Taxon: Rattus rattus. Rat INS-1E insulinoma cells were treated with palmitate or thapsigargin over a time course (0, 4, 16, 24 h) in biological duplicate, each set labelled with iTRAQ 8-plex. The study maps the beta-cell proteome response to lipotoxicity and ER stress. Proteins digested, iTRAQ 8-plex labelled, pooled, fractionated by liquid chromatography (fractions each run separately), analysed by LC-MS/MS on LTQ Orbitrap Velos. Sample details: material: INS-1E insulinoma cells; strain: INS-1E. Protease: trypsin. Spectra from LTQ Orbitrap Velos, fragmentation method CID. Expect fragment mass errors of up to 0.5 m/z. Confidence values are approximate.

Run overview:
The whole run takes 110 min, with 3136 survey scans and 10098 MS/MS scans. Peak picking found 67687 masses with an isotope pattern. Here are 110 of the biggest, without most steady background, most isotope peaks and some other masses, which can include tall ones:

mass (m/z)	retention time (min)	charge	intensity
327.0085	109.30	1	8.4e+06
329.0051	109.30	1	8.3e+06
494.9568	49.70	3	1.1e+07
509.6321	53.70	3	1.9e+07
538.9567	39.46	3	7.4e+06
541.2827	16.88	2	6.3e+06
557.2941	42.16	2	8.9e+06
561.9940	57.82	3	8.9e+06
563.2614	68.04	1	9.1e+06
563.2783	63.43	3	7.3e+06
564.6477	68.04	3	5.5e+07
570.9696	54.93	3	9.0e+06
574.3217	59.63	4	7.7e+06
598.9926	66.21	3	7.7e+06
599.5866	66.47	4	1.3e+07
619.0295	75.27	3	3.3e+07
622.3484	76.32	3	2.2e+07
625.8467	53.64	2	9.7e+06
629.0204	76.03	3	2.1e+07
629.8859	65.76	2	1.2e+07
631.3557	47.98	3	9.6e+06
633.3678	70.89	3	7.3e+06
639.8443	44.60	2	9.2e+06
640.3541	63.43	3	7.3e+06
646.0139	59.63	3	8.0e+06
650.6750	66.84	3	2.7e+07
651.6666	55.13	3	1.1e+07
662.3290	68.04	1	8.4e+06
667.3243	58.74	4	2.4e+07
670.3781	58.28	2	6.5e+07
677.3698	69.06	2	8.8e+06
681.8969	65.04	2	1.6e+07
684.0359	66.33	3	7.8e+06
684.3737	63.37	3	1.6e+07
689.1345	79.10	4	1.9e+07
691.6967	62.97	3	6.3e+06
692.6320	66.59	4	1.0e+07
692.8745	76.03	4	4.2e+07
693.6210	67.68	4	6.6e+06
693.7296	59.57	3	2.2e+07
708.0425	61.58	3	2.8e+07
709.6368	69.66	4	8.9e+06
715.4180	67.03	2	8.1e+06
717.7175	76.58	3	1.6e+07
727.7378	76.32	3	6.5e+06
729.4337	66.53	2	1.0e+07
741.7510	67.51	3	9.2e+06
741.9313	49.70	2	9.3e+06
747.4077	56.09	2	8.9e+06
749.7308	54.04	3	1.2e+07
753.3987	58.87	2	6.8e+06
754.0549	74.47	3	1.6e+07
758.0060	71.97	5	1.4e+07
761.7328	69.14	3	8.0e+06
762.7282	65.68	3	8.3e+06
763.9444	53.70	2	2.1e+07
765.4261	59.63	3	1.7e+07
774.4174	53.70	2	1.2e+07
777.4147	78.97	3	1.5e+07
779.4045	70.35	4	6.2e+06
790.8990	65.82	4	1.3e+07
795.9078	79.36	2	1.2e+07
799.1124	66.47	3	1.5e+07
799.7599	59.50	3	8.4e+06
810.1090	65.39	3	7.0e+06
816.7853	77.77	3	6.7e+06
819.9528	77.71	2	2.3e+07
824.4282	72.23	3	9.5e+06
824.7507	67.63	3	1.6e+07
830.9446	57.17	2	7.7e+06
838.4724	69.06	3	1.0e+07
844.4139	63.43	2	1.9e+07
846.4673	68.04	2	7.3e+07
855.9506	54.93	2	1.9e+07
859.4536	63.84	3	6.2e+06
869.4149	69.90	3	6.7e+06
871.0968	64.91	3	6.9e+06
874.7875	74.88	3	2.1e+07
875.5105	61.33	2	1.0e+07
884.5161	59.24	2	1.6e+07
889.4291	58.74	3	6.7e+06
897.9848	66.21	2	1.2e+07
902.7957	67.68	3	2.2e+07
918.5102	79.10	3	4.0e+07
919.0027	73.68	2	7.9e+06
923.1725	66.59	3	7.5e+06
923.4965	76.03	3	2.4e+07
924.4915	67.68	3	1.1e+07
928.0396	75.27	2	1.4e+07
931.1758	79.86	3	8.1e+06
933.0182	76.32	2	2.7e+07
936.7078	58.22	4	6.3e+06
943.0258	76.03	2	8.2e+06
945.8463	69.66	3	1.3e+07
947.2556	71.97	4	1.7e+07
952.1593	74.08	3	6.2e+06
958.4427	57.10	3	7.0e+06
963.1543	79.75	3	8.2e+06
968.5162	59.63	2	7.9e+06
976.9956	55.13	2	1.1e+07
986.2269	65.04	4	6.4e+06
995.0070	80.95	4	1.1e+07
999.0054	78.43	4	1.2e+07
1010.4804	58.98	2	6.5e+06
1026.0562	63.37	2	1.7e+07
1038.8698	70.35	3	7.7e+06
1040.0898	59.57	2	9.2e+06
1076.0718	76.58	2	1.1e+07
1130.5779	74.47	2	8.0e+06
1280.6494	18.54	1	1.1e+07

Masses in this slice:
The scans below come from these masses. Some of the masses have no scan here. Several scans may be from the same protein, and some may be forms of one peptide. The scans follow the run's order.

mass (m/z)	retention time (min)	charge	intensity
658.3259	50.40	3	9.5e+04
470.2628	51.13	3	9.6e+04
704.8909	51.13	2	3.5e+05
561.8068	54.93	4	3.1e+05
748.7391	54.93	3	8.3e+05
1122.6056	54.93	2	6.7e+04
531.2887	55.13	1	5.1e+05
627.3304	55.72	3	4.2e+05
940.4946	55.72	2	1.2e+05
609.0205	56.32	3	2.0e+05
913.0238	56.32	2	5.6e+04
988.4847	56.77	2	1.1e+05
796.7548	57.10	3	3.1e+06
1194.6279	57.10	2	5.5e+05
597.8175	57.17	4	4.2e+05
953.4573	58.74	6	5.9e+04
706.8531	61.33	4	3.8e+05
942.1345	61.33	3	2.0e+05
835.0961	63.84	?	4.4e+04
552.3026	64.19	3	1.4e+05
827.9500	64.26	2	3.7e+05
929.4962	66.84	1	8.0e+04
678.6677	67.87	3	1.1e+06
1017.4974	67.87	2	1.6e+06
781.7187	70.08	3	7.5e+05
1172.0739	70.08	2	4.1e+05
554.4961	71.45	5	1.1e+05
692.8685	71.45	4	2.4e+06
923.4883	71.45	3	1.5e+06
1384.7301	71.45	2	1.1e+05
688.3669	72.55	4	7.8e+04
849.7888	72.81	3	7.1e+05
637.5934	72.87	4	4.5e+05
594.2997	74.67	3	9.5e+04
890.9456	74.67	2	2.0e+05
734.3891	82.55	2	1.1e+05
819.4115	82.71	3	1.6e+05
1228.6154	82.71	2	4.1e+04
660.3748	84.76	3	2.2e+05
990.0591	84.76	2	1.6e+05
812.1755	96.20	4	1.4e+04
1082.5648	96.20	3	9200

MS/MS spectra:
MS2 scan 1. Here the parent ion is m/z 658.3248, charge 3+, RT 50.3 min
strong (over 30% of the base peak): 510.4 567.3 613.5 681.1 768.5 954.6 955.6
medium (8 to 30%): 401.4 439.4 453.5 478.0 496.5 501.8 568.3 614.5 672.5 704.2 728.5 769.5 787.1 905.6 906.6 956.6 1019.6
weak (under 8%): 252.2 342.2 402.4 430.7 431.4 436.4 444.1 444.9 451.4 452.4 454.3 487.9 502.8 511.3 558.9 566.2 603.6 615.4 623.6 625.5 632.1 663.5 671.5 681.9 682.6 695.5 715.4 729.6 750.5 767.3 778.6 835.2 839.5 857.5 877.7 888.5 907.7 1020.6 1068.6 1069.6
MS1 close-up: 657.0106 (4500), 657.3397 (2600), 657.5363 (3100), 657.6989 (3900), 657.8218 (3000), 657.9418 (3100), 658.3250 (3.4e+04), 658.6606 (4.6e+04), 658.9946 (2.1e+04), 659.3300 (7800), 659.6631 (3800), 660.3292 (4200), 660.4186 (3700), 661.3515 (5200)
Candidate: [iTRAQ8plex]-FDSNHNPEDPDIIR
Confidence: high, 99%
Next best: none found
From: Erbin (Erbin, A0A8I6AE43, Rattus norvegicus)
Fragment ions:
b6++: 510.4
y5: 613.5
y8: 954.6
b9++: 681.1
y8 iso1: 955.6
b2: 567.3
b4: 768.5
b5++: 453.5
y5 iso1: 614.5
y3: 401.4
b5: 905.6
y12++: 704.2
y6: 728.5
b11++: 787.1
b4 iso1: 769.5
b6: 1019.6
b2 iso1: 568.3
y8++: 478.0
b5 iso1: 906.6
y9: 1068.6
b1: 452.4
b8++: 623.6
y9 iso1: 1069.6
y7: 857.5
y10++: 603.6
b6 iso1: 1020.6
b4-H2O: 750.5
y7-H2O: 839.5
b5-NH3: 888.5
y3 iso1: 402.4
b7++: 558.9

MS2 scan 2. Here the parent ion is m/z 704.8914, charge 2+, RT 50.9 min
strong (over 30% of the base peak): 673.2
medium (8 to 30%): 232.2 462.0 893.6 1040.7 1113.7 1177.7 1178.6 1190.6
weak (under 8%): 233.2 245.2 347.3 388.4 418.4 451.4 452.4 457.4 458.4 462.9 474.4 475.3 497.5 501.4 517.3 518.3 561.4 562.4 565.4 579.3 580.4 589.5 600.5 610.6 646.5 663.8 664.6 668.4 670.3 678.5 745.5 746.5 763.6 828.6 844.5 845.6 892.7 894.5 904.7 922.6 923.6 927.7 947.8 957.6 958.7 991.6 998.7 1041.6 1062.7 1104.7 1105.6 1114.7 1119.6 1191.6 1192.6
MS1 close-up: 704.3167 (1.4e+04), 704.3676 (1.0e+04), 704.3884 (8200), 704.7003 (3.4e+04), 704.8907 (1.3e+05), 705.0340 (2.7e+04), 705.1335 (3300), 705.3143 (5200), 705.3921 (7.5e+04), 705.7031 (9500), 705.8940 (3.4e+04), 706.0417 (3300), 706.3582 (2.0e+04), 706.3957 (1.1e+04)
Candidate: [iTRAQ8plex]-M[Oxidation]LVVEVAN[Deamidated]GR
Confidence: high, 99%
Next best: none found
From: tRNA-splicing endonuclease subunit Sen34 (Tsen34, A0ABK0L8H2, Rattus norvegicus)
Fragment ions:
y2: 232.2
b8: 1177.7
b8 iso1: 1178.6
y9: 957.6
y5: 517.3
b5: 892.7
y8: 844.5
b1: 452.4
b3: 664.6
b6: 991.6
y3: 347.3
y9 iso1: 958.7
b4: 763.6
y4: 418.4
b2: 565.4
b7: 1062.7
y8 iso1: 845.6
y5 iso1: 518.3

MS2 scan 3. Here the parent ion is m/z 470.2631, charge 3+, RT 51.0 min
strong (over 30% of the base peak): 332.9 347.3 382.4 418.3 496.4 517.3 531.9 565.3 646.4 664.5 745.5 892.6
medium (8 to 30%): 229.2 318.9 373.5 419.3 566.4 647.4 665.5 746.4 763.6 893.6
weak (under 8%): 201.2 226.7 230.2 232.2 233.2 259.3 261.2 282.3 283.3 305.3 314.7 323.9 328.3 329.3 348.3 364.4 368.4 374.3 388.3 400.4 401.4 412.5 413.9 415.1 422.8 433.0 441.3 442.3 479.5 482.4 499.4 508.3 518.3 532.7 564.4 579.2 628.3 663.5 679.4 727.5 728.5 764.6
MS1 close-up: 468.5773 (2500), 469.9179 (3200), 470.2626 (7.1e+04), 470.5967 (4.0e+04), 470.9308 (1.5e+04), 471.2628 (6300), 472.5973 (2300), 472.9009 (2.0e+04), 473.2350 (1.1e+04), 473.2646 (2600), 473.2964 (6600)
Same neutral mass as scan 2, in a different charge state and at about the same time. Shared peaks include that scan's b2, b3, b4, b5, y2, y3, y4 and y5.
Candidate: [iTRAQ8plex]-M[Oxidation]LVVEVAN[Deamidated]GR
Confidence: fairly high, 90%
Next best: none found
From: tRNA-splicing endonuclease subunit Sen34 (Tsen34, A0ABK0L8H2, Rattus norvegicus)
Fragment ions:
y4: 418.3
b6++: 496.4
b3++: 332.9
b7++: 531.9
b3: 664.5
b4++: 382.4
y3: 347.3
y7: 745.5
y6: 646.4
b2: 565.3
y5: 517.3
b5: 892.6
y7++: 373.5
b4: 763.6
y7 iso1: 746.4
y4 iso1: 419.3
b3 iso1: 665.5
b5 iso1: 893.6
b2 iso1: 566.4
y6 iso1: 647.4
y5 iso1: 518.3
y2: 232.2
y7-H2O: 727.5
y6++: 323.9
b4 iso1: 764.6
y5++: 259.3
y8++: 422.8
y7-H2O iso1: 728.5

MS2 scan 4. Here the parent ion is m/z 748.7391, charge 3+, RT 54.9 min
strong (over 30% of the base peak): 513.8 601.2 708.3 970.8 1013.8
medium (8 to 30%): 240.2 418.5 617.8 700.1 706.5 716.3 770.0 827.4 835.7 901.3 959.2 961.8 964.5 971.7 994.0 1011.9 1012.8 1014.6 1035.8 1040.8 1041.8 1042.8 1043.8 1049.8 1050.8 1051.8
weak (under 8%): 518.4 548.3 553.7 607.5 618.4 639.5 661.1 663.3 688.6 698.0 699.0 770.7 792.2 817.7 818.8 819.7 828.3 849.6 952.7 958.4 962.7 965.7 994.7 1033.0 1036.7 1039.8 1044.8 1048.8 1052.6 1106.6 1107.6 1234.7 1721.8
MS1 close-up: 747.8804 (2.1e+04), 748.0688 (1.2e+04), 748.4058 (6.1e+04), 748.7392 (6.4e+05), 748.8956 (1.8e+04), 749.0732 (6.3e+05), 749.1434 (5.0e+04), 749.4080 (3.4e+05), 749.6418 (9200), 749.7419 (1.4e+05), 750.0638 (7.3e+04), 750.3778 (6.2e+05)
Candidate: [Acetyl]-SQADFDK[iTRAQ8plex]AAEEVK[iTRAQ8plex]R
Confidence: high, 99%
Next best: none found
From: Acyl-CoA-binding protein (Dbi, P11030, Rattus norvegicus)
Fragment ions:
y10+++: 601.2
y8+++: 513.8
y6 or b13++: 1035.8
b11++ or y8++: 770.0
y5: 964.5
y3: 706.5
y4++: 418.5
y10++: 901.3
y4: 835.7
b2-H2O: 240.2
y12++: 994.0
y9++: 827.4
y12+++: 663.3
y3-H2O: 688.6
y6++: 518.4
y11+++: 639.5
y7: 1106.6
y7 iso1: 1107.6
b12++: 819.7
y5 iso1: 965.7
y4-H2O: 817.7
y2: 607.5

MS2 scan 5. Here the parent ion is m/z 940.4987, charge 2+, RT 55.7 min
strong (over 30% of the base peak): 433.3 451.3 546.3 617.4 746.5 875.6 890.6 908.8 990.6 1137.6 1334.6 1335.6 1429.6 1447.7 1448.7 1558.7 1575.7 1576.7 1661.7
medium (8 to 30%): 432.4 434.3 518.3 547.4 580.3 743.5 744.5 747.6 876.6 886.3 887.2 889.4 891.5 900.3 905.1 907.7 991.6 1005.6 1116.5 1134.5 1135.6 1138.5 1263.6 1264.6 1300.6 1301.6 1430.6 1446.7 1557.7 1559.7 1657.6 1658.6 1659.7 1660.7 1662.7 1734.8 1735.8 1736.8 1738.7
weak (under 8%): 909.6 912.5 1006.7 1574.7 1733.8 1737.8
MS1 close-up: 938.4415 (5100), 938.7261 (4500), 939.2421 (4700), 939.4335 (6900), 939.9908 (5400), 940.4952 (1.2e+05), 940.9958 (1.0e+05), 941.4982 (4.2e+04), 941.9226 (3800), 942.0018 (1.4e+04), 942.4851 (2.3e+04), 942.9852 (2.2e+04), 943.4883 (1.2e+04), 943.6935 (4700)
Candidate: [iTRAQ8plex]-QIAEEDFYEK[iTRAQ8plex]
Confidence: high, 99%
Next best: none found
From: DNA replication licensing factor MCM7 (Mcm7, A6KSS8, Rattus norvegicus)
Fragment ions:
b6: 990.6
b1: 433.3
y4: 890.6
y8: 1334.6
y9: 1447.7
b9: 1429.6
b2: 546.3
y1: 451.3
y9 iso1: 1448.7
b7: 1137.6
b4: 746.5
b3: 617.4
b5: 875.6
y8 iso1: 1335.6
b6 iso1: 991.6
y6: 1134.5
y7: 1263.6
y5: 1005.6
b9 iso1: 1430.6
b8: 1300.6
y4 iso1: 891.5
b7 iso1: 1138.5
y3: 743.5
y7 iso1: 1264.6
y2: 580.3
b8 iso1: 1301.6
y6 iso1: 1135.6
a2: 518.3
b2 iso1: 547.4
b4 iso1: 747.6
y6-H2O: 1116.5
b5 iso1: 876.6
y5 iso1: 1006.7

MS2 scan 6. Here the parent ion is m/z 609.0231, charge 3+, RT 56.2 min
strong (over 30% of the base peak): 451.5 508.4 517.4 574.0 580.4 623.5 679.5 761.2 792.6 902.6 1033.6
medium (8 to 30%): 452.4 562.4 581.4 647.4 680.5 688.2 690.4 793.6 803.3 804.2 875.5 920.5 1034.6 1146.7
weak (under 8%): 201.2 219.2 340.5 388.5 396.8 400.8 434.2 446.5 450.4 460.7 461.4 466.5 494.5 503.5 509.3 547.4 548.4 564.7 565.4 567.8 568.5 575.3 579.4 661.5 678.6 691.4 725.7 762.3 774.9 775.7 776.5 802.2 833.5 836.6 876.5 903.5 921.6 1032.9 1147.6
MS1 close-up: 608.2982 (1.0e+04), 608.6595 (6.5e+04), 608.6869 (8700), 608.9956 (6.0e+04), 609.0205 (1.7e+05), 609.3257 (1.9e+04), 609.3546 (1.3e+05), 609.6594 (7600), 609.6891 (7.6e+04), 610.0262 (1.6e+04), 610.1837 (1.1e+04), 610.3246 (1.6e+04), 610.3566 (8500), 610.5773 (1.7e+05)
Candidate: [iTRAQ8plex]-N[Deamidated]AGVEGSLIVEK[iTRAQ8plex]
Confidence: fairly high, 95%
Next best: none found
From: 60 kDa heat shock protein, mitochondrial (Hspd1, P63039, Rattus norvegicus)
Fragment ions:
y2: 580.4
y3: 679.5
b8-H2O++: 508.4
b9++: 574.0
y1: 451.5
b8: 1033.6
b8++: 517.4
b10++: 623.5
y4: 792.6
b7-H2O: 902.6
y3 iso1: 680.5
y2 iso1: 581.4
b8 iso1: 1034.6
b9: 1146.7
b11++: 688.2
y1 iso1: 452.4
b7: 920.5
y2-H2O: 562.4
b4: 647.4
y4 iso1: 793.6
b9 iso1: 1147.6
y3-H2O: 661.5
b6: 833.5
b7 iso1: 921.6

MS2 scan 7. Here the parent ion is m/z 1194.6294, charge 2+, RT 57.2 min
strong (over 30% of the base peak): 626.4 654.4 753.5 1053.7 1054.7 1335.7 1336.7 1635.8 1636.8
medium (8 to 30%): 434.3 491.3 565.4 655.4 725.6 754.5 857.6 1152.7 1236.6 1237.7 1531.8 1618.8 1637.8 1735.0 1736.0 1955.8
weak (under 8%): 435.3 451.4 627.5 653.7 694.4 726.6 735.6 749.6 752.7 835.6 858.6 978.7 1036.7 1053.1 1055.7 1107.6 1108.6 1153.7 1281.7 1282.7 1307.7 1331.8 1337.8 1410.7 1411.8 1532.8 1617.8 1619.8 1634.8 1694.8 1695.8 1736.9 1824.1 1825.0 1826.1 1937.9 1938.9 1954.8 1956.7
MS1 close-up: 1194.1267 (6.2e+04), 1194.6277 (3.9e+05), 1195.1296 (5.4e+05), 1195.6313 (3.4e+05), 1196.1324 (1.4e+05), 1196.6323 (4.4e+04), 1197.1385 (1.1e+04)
Candidate: [iTRAQ8plex]-EGYVPQEEVPVYENK[iTRAQ8plex]
Confidence: high, 99%
Next best: none found
From: PYM homolog 1, exon junction complex associated factor (Pym1, A0ABK0LHF8, Rattus norvegicus)
Fragment ions:
y11: 1635.8
y11 iso1: 1636.8
b4: 753.5
y6: 1053.7
b3: 654.4
b9: 1335.7
y6 iso1: 1054.7
b9 iso1: 1336.7
a3: 626.4
b4 iso1: 754.5
a4: 725.6
b8: 1236.6
b1: 434.3
y7: 1152.7
b3 iso1: 655.4
y4: 857.6
b2: 491.3
y12: 1735.0
y12 iso1: 1736.0
b11: 1531.8
b8 iso1: 1237.7
y2: 565.4
y11-NH3: 1618.8
b12: 1694.8
y8: 1281.7
b7: 1107.6
b13 iso1: 1825.0
b13: 1824.1
y6-NH3: 1036.7
y11-H2O: 1617.8
y7 iso1: 1153.7
y3: 694.4
y11-NH3 iso1: 1619.8
b11 iso1: 1532.8
y9: 1410.7
a9: 1307.7
y1: 451.4
y4 iso1: 858.6
b6: 978.7
b4-H2O: 735.6
b7 iso1: 1108.6
b12 iso1: 1695.8
y9 iso1: 1411.8
b1 iso1: 435.3

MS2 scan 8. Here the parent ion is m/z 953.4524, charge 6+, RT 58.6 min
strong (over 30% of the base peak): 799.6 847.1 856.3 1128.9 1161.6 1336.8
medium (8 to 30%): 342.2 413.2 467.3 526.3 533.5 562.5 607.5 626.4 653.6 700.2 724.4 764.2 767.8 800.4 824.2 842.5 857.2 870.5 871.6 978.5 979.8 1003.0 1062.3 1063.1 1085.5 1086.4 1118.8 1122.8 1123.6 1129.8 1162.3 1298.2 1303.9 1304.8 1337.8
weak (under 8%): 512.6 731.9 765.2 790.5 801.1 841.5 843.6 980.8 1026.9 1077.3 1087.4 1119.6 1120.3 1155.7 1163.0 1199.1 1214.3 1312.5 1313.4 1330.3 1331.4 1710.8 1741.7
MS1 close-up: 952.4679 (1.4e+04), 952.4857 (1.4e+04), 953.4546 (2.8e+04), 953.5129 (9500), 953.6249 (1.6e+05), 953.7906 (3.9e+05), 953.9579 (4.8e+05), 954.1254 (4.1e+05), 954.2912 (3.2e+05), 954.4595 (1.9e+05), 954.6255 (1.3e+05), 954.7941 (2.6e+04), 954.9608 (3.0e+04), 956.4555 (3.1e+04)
Candidate: no reliable match

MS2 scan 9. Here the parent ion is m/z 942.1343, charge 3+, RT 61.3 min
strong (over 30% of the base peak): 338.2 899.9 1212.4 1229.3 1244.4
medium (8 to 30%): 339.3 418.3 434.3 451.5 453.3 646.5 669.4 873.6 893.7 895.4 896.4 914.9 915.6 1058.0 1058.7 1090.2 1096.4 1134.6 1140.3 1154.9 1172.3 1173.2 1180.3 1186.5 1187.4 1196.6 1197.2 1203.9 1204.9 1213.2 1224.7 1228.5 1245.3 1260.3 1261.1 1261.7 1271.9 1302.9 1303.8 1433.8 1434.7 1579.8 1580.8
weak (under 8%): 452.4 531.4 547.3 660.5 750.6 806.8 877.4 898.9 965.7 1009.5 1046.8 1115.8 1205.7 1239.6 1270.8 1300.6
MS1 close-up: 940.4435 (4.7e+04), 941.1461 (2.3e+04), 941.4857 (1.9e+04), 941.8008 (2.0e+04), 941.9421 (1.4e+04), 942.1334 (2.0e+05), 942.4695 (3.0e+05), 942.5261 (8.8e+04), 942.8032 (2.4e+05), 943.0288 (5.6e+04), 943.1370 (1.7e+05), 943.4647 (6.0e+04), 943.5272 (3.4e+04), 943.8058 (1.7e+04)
Candidate: [iTRAQ8plex]-ILDNLM[Oxidation]EM[Oxidation]K[iTRAQ8plex]SNPETDDYR
Confidence: high, 99%
Next best: none found
From: Sec1 family domain-containing protein 1 (Scfd1, Q62991, Rattus norvegicus)
Fragment ions:
b10-H2O++ or b10-NH3++: 899.9
y2: 338.2
b16++: 1244.4
b3: 646.5
y7: 895.4
b1: 418.3
y17++: 1203.9
y7 iso1: 896.4
y15++: 1090.2
y9: 1096.4
y3: 453.3
b15++: 1186.5
b5: 873.6
y5: 669.4
b11++: 965.7
b2: 531.4
y8: 1009.5
y7-H2O: 877.4

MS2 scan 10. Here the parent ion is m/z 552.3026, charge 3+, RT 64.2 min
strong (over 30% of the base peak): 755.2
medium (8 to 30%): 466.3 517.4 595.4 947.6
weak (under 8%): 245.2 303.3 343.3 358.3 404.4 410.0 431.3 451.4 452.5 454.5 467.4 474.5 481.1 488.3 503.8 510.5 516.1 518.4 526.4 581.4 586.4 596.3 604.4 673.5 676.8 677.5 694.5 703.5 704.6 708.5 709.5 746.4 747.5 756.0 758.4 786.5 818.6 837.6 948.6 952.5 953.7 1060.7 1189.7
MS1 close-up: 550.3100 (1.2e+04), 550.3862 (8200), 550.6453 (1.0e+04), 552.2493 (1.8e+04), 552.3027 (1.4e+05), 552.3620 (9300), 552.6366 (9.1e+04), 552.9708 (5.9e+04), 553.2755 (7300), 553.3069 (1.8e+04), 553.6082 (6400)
Candidate: [iTRAQ8plex]-VISVDELEYRQ
Confidence: high, 99%
Next best: none found
From: Eukaryotic translation initiation factor 4E nuclear import factor 1 (Eif4enif1, A0A8I6A9M0, Rattus norvegicus)
Fragment ions:
b10++: 755.2
y4: 595.4
y3: 466.3
b6: 947.6
b2 or y8-H2O++: 517.4
b1: 404.4
b6++: 474.5
y5: 708.5
y4 iso1: 596.3
y2: 303.3
b4: 703.5
y3 iso1: 467.4
b3: 604.4
b6 iso1: 948.6
b5: 818.6
y7: 952.5
y5 iso1: 709.5
b8: 1189.7
y7 iso1: 953.7
b7: 1060.7
b4 iso1: 704.6

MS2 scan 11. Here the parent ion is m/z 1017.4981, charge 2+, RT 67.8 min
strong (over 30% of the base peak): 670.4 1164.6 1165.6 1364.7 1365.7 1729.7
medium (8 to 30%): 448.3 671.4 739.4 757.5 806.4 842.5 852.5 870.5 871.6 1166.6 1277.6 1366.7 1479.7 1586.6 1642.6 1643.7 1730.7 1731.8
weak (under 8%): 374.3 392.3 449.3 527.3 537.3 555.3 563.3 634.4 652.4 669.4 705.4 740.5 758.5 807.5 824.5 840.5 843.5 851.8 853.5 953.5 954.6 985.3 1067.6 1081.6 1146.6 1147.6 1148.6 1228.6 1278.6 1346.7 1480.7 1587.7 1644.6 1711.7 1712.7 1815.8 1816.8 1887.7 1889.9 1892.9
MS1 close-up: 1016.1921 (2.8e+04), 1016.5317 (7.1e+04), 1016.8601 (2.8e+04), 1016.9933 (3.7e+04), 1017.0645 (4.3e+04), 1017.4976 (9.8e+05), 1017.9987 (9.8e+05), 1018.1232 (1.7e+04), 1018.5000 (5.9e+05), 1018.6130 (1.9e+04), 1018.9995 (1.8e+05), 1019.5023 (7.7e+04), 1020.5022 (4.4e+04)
Candidate: [iTRAQ8plex]-SYDSLPNFTAADC[Carbamidomethyl]LR
Confidence: high, 99%
Next best: none found
From: Fam91a1 protein (Fam91a1, B2RYP3, Rattus norvegicus)
Fragment ions:
y10: 1164.6
y10 iso1: 1165.6
b3: 670.4
y12: 1364.7
y12 iso1: 1365.7
b13-NH3: 1729.7
b5: 870.5
b13-NH3 iso1: 1730.7
b5-H2O: 852.5
b4: 757.5
y3: 448.3
a5: 842.5
b4-H2O: 739.4
b3 iso1: 671.4
b12: 1586.6
y14: 1642.6
y11: 1277.6
y13: 1479.7
y7: 806.4
b5 iso1: 871.6
y14 iso1: 1643.7
b12 iso1: 1587.7
y13 iso1: 1480.7
y6: 705.4
b5-H2O iso1: 853.5
b1: 392.3
y11 iso1: 1278.6
y10-NH3: 1147.6
y8: 953.5
b4 iso1: 758.5
b2: 555.3
b3-H2O: 652.4
y3 iso1: 449.3
b8: 1228.6
y5: 634.4
y4: 563.3
y8 iso1: 954.6
y7 iso1: 807.5
b7: 1081.6
a2: 527.3
y9: 1067.6
y10-NH3 iso1: 1148.6
y12-H2O: 1346.7
b2-H2O: 537.3
y10-H2O: 1146.6

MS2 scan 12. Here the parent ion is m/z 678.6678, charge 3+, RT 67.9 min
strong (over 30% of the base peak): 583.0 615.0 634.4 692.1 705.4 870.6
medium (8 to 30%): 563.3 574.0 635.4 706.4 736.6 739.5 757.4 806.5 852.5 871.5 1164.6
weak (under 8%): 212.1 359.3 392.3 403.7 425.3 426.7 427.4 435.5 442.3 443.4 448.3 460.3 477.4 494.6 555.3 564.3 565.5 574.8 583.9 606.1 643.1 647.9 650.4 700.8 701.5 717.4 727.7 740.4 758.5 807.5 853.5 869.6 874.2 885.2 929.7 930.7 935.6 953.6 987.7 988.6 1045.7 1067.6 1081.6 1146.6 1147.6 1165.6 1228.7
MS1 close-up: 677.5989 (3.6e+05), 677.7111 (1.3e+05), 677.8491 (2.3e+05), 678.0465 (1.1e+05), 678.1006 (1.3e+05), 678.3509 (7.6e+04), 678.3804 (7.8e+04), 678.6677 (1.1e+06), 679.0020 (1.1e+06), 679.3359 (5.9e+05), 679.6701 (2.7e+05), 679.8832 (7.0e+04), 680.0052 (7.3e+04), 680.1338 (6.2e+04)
The same neutral mass as scan 11, in a different charge state and at about the same time. The peaks in common include that scan's y3, y4, y5, y6, y7, y8, y9 and y10.
Candidate: [iTRAQ8plex]-SYDSLPNFTAADC[Carbamidomethyl]LR
Confidence: high, 99%
Next best: none found
From: Fam91a1 protein (Fam91a1, B2RYP3, Rattus norvegicus)
Fragment ions:
y10++: 583.0
b5: 870.6
y5: 634.4
b10-H2O++: 692.1
y6: 705.4
b8++: 615.0
b5 iso1: 871.5
y4: 563.3
y7: 806.5
y10-H2O++: 574.0
b5-H2O: 852.5
b11++: 736.6
y10: 1164.6
b4: 757.4
b4-H2O: 739.5
y5 iso1: 635.4
y6 iso1: 706.4
b7: 1081.6
y10 iso1: 1165.6
y7 iso1: 807.5
y3: 448.3
y4 iso1: 564.3
y8: 953.6
y10-H2O: 1146.6
b5-H2O iso1: 853.5
b1: 392.3
b4 iso1: 758.5
b2: 555.3
y9: 1067.6
b8: 1228.7
y8++: 477.4
y7++: 403.7

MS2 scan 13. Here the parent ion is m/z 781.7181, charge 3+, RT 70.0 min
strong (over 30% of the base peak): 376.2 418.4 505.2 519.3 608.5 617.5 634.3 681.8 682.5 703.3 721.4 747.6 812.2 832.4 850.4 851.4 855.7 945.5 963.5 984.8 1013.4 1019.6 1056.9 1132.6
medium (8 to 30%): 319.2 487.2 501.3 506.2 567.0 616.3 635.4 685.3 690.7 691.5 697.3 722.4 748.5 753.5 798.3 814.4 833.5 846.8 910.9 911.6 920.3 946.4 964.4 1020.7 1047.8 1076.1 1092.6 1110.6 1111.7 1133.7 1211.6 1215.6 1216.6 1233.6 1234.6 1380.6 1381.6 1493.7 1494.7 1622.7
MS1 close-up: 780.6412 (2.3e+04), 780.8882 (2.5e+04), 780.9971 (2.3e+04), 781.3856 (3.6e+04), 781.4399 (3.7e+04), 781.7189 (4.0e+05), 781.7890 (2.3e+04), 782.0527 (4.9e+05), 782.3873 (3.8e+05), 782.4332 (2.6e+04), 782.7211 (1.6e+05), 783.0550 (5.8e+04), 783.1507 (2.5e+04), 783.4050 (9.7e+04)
Candidate: [iTRAQ8plex]-LTPNC[Carbamidomethyl]EITFIESEEGSGR
Confidence: high, 99%
Next best: none found
From: Hexokinase-4 (Gck, P17712, Rattus norvegicus)
Fragment ions:
b9-H2O++: 681.8
y8: 850.4
y7: 721.4
b10++: 747.6
b11++: 812.2
y9 or y17++: 963.5
b16++: 1056.9
y8-H2O: 832.4
b14++: 984.8
b1: 418.4
b15++: 1013.4
y5: 505.2
b2: 519.3
b7: 1132.6
y8 iso1: 851.4
b6: 1019.6
b8++: 617.5
b12++: 855.7
y6: 634.3
y4: 376.2
y7-H2O: 703.3
y8-H2O iso1: 833.5
b9: 1380.6
b9 iso1: 1381.6
b7 iso1: 1133.7
b8-H2O: 1215.6
b8-H2O iso1: 1216.6
y7 iso1: 722.4
b8: 1233.6
b10: 1493.7
b8 iso1: 1234.6
b10 iso1: 1494.7
y10: 1110.6
b16-H2O++: 1047.8
y5-H2O: 487.2
b6 iso1: 1020.7
y11: 1211.6
b7++: 567.0
y6-H2O or b3: 616.3
y3: 319.2
b13++: 920.3
b13-H2O++: 910.9
y6 iso1: 635.4
y10-H2O: 1092.6
y5 iso1: 506.2
y10 iso1: 1111.7
b17-H2O++: 1076.1

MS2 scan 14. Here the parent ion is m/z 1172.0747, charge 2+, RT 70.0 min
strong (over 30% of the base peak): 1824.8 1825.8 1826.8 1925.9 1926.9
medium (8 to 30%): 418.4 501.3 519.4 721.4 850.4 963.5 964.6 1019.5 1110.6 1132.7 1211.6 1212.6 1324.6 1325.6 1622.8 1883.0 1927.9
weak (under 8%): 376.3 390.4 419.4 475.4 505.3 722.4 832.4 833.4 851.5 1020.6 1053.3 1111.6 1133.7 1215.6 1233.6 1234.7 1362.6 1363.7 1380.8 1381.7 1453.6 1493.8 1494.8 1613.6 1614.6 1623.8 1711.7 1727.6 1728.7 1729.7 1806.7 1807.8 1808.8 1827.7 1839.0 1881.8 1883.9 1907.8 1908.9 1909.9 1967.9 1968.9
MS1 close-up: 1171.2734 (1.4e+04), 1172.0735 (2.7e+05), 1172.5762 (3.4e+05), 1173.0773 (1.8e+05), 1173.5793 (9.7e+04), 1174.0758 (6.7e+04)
Same neutral mass as scan 13, at another charge and at about the same time. Recurring here: scan 13's b9, b10, y4, y5, y7, y8, y10 and y11.
Candidate: [iTRAQ8plex]-LTPNC[Carbamidomethyl]EITFIESEEGSGR
Confidence: high, 99%
Next best: none found
From: Hexokinase-4 (Gck, P17712, Rattus norvegicus)
Fragment ions:
y16 iso1: 1825.8
y16: 1824.8
y17 iso1: 1926.9
y17: 1925.9
b1: 418.4
y11: 1211.6
b2-H2O: 501.3
y7: 721.4
y10: 1110.6
b2: 519.4
y12: 1324.6
y9: 963.5
y8: 850.4
y11 iso1: 1212.6
b11: 1622.8
y12 iso1: 1325.6
b7: 1132.7
b6: 1019.5
y9 iso1: 964.6
y10 iso1: 1111.6
y16-NH3 iso1: 1808.8
y16-NH3: 1807.8
b10: 1493.8
y17-NH3: 1908.9
y5: 505.3
b11 iso1: 1623.8
b9: 1380.8
y14: 1613.6
y7 iso1: 722.4
y4: 376.3
b1 iso1: 419.4
b10 iso1: 1494.8
y14 iso1: 1614.6
b9-NH3: 1363.7
a1: 390.4
y13: 1453.6
y17-NH3 iso1: 1909.9
y8 iso1: 851.5
y17-H2O: 1907.8
b14 iso1: 1968.9
y8-H2O: 832.4
b9 iso1: 1381.7
b14: 1967.9
b8: 1233.6
b9-H2O: 1362.6
b7 iso1: 1133.7
b13: 1839.0
b6 iso1: 1020.6
b8-H2O: 1215.6
b8 iso1: 1234.7

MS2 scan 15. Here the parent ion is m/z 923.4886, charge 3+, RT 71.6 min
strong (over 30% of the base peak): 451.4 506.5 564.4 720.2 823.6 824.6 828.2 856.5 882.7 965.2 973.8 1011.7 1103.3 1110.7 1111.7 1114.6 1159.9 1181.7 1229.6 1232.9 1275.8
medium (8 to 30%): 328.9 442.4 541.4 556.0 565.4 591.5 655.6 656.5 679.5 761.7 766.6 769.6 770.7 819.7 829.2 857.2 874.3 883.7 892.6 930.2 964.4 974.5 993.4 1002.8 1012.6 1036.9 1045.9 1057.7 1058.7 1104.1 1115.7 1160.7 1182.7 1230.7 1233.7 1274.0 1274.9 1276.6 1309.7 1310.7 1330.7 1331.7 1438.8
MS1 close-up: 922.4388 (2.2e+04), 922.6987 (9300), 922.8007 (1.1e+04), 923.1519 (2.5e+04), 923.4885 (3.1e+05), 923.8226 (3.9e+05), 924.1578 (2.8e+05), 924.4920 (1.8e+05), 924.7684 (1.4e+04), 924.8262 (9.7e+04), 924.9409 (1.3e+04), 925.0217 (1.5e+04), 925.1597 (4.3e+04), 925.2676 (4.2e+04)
Candidate: [iTRAQ8plex]-HVDLLEVAQETDGFSGSDLK[iTRAQ8plex]
Confidence: high, 99%
Next best: none found
From: Outer mitochondrial transmembrane helix translocase (Atad1, Q505J9, Rattus norvegicus)
Fragment ions:
y5: 823.6
b7: 1110.7
b19++: 1159.9
b12++: 828.2
b8: 1181.7
y8: 1114.6
y2: 564.4
b13++: 856.5
b6: 1011.7
b18++: 1103.3
b6++: 506.5
b10++: 720.2
y1: 451.4
b7 iso1: 1111.7
y9: 1229.6
b5: 882.7
b15++: 973.8
y5 iso1: 824.6
b7++: 556.0
y4: 766.6
b11++: 770.7
b9++: 655.6
b8 iso1: 1182.7
y3: 679.5
y8 iso1: 1115.7
b4: 769.6
y7: 1057.7
b6 iso1: 1012.6
b14++: 930.2
y6-H2O: 892.6
y10: 1330.7
b9: 1309.7
b8++: 591.5
b17++: 1045.9
b2: 541.4
b10: 1438.8
y10 iso1: 1331.7
b11-H2O++: 761.7
y9 iso1: 1230.7
b5 iso1: 883.7
b9 iso1: 1310.7
y2 iso1: 565.4
b3++: 328.9
b1: 442.4
y7 iso1: 1058.7

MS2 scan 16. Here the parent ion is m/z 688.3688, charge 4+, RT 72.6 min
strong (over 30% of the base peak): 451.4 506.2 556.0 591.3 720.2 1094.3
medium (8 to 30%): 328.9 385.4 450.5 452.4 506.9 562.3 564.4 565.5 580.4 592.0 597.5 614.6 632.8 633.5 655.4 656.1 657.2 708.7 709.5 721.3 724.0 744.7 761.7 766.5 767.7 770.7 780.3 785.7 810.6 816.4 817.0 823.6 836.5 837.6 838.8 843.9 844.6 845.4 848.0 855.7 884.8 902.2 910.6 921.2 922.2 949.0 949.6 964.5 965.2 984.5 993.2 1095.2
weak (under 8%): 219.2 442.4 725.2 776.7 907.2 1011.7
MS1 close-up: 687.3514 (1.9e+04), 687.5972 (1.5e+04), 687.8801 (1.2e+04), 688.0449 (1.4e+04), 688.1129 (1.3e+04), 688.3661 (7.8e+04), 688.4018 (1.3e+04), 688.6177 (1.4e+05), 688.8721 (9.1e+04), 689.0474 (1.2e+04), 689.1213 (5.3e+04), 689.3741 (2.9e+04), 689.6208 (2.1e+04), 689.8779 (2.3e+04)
Candidate: [iTRAQ8plex]-HVDLLEVAQETD[Dehydrated]GFSGSDLK[iTRAQ8plex]
Confidence: low, 45%
Next best: [iTRAQ8plex]-HVDLLEVAQET[Dehydrated]DGFSGSDLK[iTRAQ8plex], low, 40%; other, very low, 15%
These differ only in where the modification sits.
From: Outer mitochondrial transmembrane helix translocase (Atad1, Q505J9, Rattus norvegicus), if the peptide is right
Fragment ions, assuming the first:
y1: 451.4
b7++: 556.0
b10++: 720.2
b6++: 506.2
b18++: 1094.3
b8++: 591.3
y2: 564.4
b14++: 921.2
b9++: 655.4
y5: 823.6
b11++: 770.7
y1 iso1: 452.4
b4++: 385.4
y6: 910.6
b15++: 964.5
y4: 766.5
b3++: 328.9
y12++: 785.7
y2 iso1: 565.5
b16++: 993.2
b1: 442.4
y12-H2O++: 776.7
b6: 1011.7

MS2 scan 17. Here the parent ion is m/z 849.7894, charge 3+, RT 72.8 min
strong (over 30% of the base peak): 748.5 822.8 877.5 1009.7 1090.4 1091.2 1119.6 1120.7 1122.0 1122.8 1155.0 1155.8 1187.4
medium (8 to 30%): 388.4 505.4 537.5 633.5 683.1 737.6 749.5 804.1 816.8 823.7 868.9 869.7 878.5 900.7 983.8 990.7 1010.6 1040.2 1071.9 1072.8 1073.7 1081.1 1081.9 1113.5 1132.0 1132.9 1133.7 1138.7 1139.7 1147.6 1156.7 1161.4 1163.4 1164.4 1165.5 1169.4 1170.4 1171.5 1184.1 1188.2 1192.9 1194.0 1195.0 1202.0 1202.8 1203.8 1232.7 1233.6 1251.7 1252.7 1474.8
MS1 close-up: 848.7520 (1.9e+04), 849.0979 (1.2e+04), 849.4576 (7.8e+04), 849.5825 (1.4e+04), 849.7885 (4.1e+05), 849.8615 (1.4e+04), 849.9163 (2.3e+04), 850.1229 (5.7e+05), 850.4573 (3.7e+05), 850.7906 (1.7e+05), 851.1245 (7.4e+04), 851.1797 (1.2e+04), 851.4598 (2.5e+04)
Candidate: [iTRAQ8plex]-TLNDELEIIEGM[Oxidation]K[iTRAQ8plex]FDR
Confidence: high, 99%
Next best: none found
From: 60 kDa heat shock protein, mitochondrial (Hspd1, P63039, Rattus norvegicus)
Fragment ions:
b7: 1119.6
b15++: 1187.4
b5: 877.5
b4: 748.5
b7 iso1: 1120.7
b8: 1232.7
y7: 1202.8
y7 iso1: 1203.8
b6: 990.7
y6: 1073.7
b8 iso1: 1233.6
b10: 1474.8
y15++: 1071.9
b4 iso1: 749.5
b5 iso1: 878.5
y12++: 900.7
y6++: 537.5
b3: 633.5

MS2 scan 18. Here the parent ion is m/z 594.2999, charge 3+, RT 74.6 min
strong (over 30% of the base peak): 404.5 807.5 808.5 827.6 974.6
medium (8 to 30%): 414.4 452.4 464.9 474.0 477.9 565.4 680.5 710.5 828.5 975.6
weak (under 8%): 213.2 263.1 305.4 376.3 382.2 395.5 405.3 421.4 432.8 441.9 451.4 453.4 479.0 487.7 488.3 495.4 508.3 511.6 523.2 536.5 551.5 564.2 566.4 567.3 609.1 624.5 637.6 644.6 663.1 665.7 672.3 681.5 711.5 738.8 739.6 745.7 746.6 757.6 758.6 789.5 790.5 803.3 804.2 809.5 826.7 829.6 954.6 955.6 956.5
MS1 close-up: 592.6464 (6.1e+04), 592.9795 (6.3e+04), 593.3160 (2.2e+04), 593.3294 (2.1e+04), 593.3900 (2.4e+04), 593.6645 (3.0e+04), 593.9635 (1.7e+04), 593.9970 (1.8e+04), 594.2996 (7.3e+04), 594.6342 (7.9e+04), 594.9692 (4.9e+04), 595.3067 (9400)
Candidate: [iTRAQ8plex]-FIDM[Oxidation]FPDSSFVR
Confidence: high, 99%
Next best: none found
From: ATP-dependent RNA helicase SUPV3L1, mitochondrial (Supv3l1, Q5EBA1, Rattus norvegicus)
Fragment ions:
y7: 807.5
y7++: 404.5
b4: 827.6
b5: 974.6
y7 iso1: 808.5
b2: 565.4
y8++: 477.9
b1: 452.4
b4++: 414.4
b4 iso1: 828.5
b5 iso1: 975.6
y6: 710.5
b3: 680.5
y7-H2O: 789.5
y8: 954.6
y4: 508.3
y9++: 551.5
y10++: 609.1
y6 iso1: 711.5
y3: 421.4
b2 iso1: 566.4
b3 iso1: 681.5
y8 iso1: 955.6
b1 iso1: 453.4
b6++: 536.5

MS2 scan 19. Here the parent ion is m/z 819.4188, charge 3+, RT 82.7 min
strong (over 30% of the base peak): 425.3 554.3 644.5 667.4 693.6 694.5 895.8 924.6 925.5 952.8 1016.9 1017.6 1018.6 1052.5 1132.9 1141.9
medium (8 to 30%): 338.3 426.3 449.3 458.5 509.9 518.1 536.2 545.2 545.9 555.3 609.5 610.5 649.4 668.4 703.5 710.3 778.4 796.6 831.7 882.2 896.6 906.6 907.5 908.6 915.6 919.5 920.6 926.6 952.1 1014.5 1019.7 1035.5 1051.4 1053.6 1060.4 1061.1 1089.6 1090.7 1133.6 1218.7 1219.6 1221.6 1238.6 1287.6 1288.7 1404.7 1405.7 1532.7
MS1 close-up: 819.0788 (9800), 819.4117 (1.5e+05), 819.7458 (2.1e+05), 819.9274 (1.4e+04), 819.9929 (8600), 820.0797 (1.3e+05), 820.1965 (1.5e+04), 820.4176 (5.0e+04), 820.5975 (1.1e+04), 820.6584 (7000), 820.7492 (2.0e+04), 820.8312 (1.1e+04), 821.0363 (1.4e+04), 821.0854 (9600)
Candidate: [iTRAQ8plex]-GSPFPEVAESVQQELESYR
Confidence: fairly high, 90%
Next best: none found
From: Sec1 family domain-containing protein 1 (Scfd1, Q62991, Rattus norvegicus)
Fragment ions:
b16++: 1016.9
b14++: 895.8
y4: 554.3
b4: 693.6
y3: 425.3
y7: 924.6
y8: 1052.5
b7: 1018.6
b10-H2O++: 644.5
y5: 667.4
y7 iso1: 925.5
b18++: 1141.9
y8 iso1: 1053.6
b17++: 1060.4
b6: 919.5
y4 iso1: 555.3
b15++: 952.1
b9: 1218.7
b8: 1089.6
b7 iso1: 1019.7
y6: 796.6
b11: 1404.7
y10-NH3: 1221.6
y2: 338.3
y3 iso1: 426.3
y10: 1238.6
y6-H2O: 778.4
y5 iso1: 668.4
b2: 449.3
y8-NH3: 1035.5
b9 iso1: 1219.6
b6 iso1: 920.6
b8 iso1: 1090.7
b12: 1532.7
y5-H2O: 649.4

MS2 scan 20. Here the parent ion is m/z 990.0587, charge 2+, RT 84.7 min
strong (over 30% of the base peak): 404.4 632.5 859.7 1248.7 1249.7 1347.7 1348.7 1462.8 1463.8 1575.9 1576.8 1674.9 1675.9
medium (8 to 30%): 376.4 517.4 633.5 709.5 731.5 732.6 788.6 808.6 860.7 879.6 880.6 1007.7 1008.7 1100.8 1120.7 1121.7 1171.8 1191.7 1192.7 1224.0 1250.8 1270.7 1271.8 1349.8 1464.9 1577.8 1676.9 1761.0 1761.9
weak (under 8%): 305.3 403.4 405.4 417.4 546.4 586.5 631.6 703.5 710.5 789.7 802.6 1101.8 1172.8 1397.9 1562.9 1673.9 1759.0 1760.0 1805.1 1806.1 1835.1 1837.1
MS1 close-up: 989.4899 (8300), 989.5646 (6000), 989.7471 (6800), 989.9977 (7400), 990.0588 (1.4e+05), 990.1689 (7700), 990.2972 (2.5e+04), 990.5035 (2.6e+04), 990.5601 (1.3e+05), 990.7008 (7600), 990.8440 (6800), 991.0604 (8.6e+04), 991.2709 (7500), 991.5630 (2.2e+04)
Candidate: [iTRAQ8plex]-VLDVGALQAVYELER
Confidence: high, 99%
Next best: none found
From: DNA-directed RNA polymerase I subunit RPA1 (Polr1a, O54889, Rattus norvegicus)
Fragment ions:
b3: 632.5
y11: 1248.7
y12: 1347.7
y14: 1575.9
y14 iso1: 1576.8
y12 iso1: 1348.7
b1: 404.4
y11 iso1: 1249.7
y13: 1462.8
b6: 859.7
y13 iso1: 1463.8
b4: 731.5
y9: 1120.7
b3 iso1: 633.5
y7: 879.6
b2: 517.4
y5: 709.5
y8: 1007.7
b5: 788.6
b10: 1270.7
y10: 1191.7
y9 iso1: 1121.7
b8: 1100.8
b9: 1171.8
b6 iso1: 860.7
a1: 376.4
y6: 808.6
y10 iso1: 1192.7
y7 iso1: 880.6
y8 iso1: 1008.7
b4 iso1: 732.6
b10 iso1: 1271.8
b8 iso1: 1101.8
y3: 417.4
a4: 703.5
b1 iso1: 405.4
b5 iso1: 789.7
b9 iso1: 1172.8
b14 iso1: 1806.1
y5 iso1: 710.5
b12: 1562.9
b14: 1805.1
y4: 546.4

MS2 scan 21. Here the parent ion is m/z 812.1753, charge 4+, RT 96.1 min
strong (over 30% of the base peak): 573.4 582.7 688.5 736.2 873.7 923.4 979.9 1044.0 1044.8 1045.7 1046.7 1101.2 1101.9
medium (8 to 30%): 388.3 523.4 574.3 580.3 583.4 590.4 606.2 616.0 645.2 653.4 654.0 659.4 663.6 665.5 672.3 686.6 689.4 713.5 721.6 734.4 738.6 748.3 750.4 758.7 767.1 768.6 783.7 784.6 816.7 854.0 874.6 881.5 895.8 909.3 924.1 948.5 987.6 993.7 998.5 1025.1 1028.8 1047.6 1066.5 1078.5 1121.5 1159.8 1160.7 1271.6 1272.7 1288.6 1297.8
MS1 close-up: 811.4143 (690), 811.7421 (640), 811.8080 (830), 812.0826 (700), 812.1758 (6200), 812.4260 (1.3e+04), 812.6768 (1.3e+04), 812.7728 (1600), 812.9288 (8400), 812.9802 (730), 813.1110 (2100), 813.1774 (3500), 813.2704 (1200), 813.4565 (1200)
Candidate: [iTRAQ8plex]-LGDPAEYAHLVQM[Oxidation]VIENPFLN[Deamidated]GEVIR
Confidence: fairly high, 90%
Next best: none found
From: 3-hydroxyacyl-CoA dehydrogenase type-2 (Hsd17b10, O70351, Rattus norvegicus)
Fragment ions:
b14++: 923.4
b13++: 873.7
y9: 1045.7
y6: 688.5
y5: 573.4
b15++: 979.9
b17++: 1101.2
b11++: 736.2
y9 iso1: 1046.7
b16++: 1044.0
y9++: 523.4
y8: 948.5
b3: 590.4
b10++: 686.6
b5: 758.7
y6 iso1: 689.4
y10: 1159.8
y11: 1288.6
y5 iso1: 574.3
b8: 1121.5

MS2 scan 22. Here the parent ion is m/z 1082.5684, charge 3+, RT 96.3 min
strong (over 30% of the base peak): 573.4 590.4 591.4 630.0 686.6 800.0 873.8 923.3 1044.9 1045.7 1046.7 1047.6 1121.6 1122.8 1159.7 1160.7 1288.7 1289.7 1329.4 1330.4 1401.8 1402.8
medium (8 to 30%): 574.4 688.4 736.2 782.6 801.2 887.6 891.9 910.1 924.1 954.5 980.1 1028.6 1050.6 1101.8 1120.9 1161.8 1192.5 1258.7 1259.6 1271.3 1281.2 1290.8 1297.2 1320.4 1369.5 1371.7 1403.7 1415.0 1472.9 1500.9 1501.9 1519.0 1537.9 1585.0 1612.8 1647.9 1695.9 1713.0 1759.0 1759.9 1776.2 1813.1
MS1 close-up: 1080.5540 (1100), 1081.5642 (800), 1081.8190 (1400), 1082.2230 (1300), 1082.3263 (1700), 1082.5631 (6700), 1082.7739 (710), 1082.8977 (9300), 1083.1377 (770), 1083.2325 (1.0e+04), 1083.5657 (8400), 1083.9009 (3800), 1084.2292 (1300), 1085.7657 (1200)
The same neutral mass as scan 21, at another charge and at about the same time. The peaks in common include scan 21's b11++, b13++, b14++, y5, y6, y9, y10 and y11.
Candidate: [iTRAQ8plex]-LGDPAEYAHLVQM[Oxidation]VIENPFLN[Deamidated]GEVIR
Confidence: high, 98%
Next best: none found
From: 3-hydroxyacyl-CoA dehydrogenase type-2 (Hsd17b10, O70351, Rattus norvegicus)
Fragment ions:
b3: 590.4
y9: 1045.7
b9++: 630.0
y12: 1401.8
y5: 573.4
y12 iso1: 1402.8
y10: 1159.7
y11: 1288.7
b13++: 873.8
y11 iso1: 1289.7
b10++: 686.6
b8: 1121.6
b14++: 923.3
b3 iso1: 591.4
b12++: 800.0
b11++: 736.2
y6: 688.4
b7: 1050.6
y15-NH3: 1759.0
b6: 887.6
b10: 1371.7
y13: 1500.9
y25++: 1415.0
b9: 1258.7
y5 iso1: 574.4
y15-NH3 iso1: 1759.9
y13 iso1: 1501.9
y9-NH3: 1028.6
b9 iso1: 1259.6
y14: 1647.9

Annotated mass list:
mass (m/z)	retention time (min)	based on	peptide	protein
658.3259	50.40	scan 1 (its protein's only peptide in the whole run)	[iTRAQ8plex]-FDSNHNPEDPDIIR	Erbin (rests on one peptide)
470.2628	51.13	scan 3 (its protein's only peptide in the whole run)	[iTRAQ8plex]-M[Oxidation]LVVEVAN[Deamidated]GR	Tsen34 (rests on one peptide)
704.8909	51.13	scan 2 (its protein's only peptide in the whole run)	[iTRAQ8plex]-M[Oxidation]LVVEVAN[Deamidated]GR	Tsen34 (rests on one peptide)
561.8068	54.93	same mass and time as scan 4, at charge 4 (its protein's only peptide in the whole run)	[Acetyl]-SQADFDK[iTRAQ8plex]AAEEVK[iTRAQ8plex]R	Dbi (rests on one peptide)
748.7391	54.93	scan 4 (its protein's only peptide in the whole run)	[Acetyl]-SQADFDK[iTRAQ8plex]AAEEVK[iTRAQ8plex]R	Dbi (rests on one peptide)
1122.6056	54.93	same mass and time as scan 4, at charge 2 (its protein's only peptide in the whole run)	[Acetyl]-SQADFDK[iTRAQ8plex]AAEEVK[iTRAQ8plex]R	Dbi (rests on one peptide)
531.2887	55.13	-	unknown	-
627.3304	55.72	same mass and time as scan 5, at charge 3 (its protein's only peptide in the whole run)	[iTRAQ8plex]-QIAEEDFYEK[iTRAQ8plex]	Mcm7 (rests on one peptide)
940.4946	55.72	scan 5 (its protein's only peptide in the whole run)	[iTRAQ8plex]-QIAEEDFYEK[iTRAQ8plex]	Mcm7 (rests on one peptide)
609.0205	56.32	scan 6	[iTRAQ8plex]-N[Deamidated]AGVEGSLIVEK[iTRAQ8plex]	Hspd1
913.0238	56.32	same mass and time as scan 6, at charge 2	[iTRAQ8plex]-N[Deamidated]AGVEGSLIVEK[iTRAQ8plex]	Hspd1
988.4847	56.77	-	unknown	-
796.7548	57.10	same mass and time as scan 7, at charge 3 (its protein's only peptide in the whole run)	[iTRAQ8plex]-EGYVPQEEVPVYENK[iTRAQ8plex]	Pym1 (rests on one peptide)
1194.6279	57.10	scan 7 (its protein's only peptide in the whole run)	[iTRAQ8plex]-EGYVPQEEVPVYENK[iTRAQ8plex]	Pym1 (rests on one peptide)
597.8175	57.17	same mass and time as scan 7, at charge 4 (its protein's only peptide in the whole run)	[iTRAQ8plex]-EGYVPQEEVPVYENK[iTRAQ8plex]	Pym1 (rests on one peptide)
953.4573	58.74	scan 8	unknown	-
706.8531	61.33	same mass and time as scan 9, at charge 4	[iTRAQ8plex]-ILDNLM[Oxidation]EM[Oxidation]K[iTRAQ8plex]SNPETDDYR	Scfd1
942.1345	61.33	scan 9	[iTRAQ8plex]-ILDNLM[Oxidation]EM[Oxidation]K[iTRAQ8plex]SNPETDDYR	Scfd1
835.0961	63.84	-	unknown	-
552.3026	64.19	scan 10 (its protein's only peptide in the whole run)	[iTRAQ8plex]-VISVDELEYRQ	Eif4enif1 (rests on one peptide)
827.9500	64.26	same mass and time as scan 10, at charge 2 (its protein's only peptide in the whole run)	[iTRAQ8plex]-VISVDELEYRQ	Eif4enif1 (rests on one peptide)
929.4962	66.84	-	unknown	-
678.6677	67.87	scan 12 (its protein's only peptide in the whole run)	[iTRAQ8plex]-SYDSLPNFTAADC[Carbamidomethyl]LR	Fam91a1 (rests on one peptide)
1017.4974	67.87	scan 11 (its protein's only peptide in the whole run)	[iTRAQ8plex]-SYDSLPNFTAADC[Carbamidomethyl]LR	Fam91a1 (rests on one peptide)
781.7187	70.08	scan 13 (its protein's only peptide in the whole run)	[iTRAQ8plex]-LTPNC[Carbamidomethyl]EITFIESEEGSGR	Gck (rests on one peptide)
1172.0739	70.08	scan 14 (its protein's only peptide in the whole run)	[iTRAQ8plex]-LTPNC[Carbamidomethyl]EITFIESEEGSGR	Gck (rests on one peptide)
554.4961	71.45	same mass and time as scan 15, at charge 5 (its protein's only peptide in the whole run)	[iTRAQ8plex]-HVDLLEVAQETDGFSGSDLK[iTRAQ8plex]	Atad1 (rests on one peptide)
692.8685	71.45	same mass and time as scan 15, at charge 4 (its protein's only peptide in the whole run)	[iTRAQ8plex]-HVDLLEVAQETDGFSGSDLK[iTRAQ8plex]	Atad1 (rests on one peptide)
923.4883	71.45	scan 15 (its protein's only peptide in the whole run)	[iTRAQ8plex]-HVDLLEVAQETDGFSGSDLK[iTRAQ8plex]	Atad1 (rests on one peptide)
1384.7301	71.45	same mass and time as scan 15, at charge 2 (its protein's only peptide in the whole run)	[iTRAQ8plex]-HVDLLEVAQETDGFSGSDLK[iTRAQ8plex]	Atad1 (rests on one peptide)
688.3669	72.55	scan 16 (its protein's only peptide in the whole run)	[iTRAQ8plex]-HVDLLEVAQETD[Dehydrated]GFSGSDLK[iTRAQ8plex] (only a guess)	Atad1, if the peptide is right (rests on one peptide)
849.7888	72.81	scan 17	[iTRAQ8plex]-TLNDELEIIEGM[Oxidation]K[iTRAQ8plex]FDR	Hspd1
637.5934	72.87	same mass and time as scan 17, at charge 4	[iTRAQ8plex]-TLNDELEIIEGM[Oxidation]K[iTRAQ8plex]FDR	Hspd1
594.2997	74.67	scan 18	[iTRAQ8plex]-FIDM[Oxidation]FPDSSFVR	Supv3l1
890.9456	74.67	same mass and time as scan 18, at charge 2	[iTRAQ8plex]-FIDM[Oxidation]FPDSSFVR	Supv3l1
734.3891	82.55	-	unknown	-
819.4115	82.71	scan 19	[iTRAQ8plex]-GSPFPEVAESVQQELESYR	Scfd1
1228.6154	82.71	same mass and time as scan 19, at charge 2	[iTRAQ8plex]-GSPFPEVAESVQQELESYR	Scfd1
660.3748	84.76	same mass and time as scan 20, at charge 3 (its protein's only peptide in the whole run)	[iTRAQ8plex]-VLDVGALQAVYELER	Polr1a (rests on one peptide)
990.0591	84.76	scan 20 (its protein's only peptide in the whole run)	[iTRAQ8plex]-VLDVGALQAVYELER	Polr1a (rests on one peptide)
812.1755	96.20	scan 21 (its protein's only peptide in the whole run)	[iTRAQ8plex]-LGDPAEYAHLVQM[Oxidation]VIENPFLN[Deamidated]GEVIR	Hsd17b10 (rests on one peptide)
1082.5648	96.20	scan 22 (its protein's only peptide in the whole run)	[iTRAQ8plex]-LGDPAEYAHLVQM[Oxidation]VIENPFLN[Deamidated]GEVIR	Hsd17b10 (rests on one peptide)

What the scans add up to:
- Scans 6 and 17: 2 peptides of 60 kDa heat shock protein, mitochondrial (Hspd1, P63039, Rattus norvegicus). These scans cover residues 206-221 and 482-493 of its 573 residues.
- Scans 9 and 19: 2 peptides of Sec1 family domain-containing protein 1 (Scfd1, Q62991, Rattus norvegicus). These scans cover residues 326-344 and 545-562 of its 637 residues.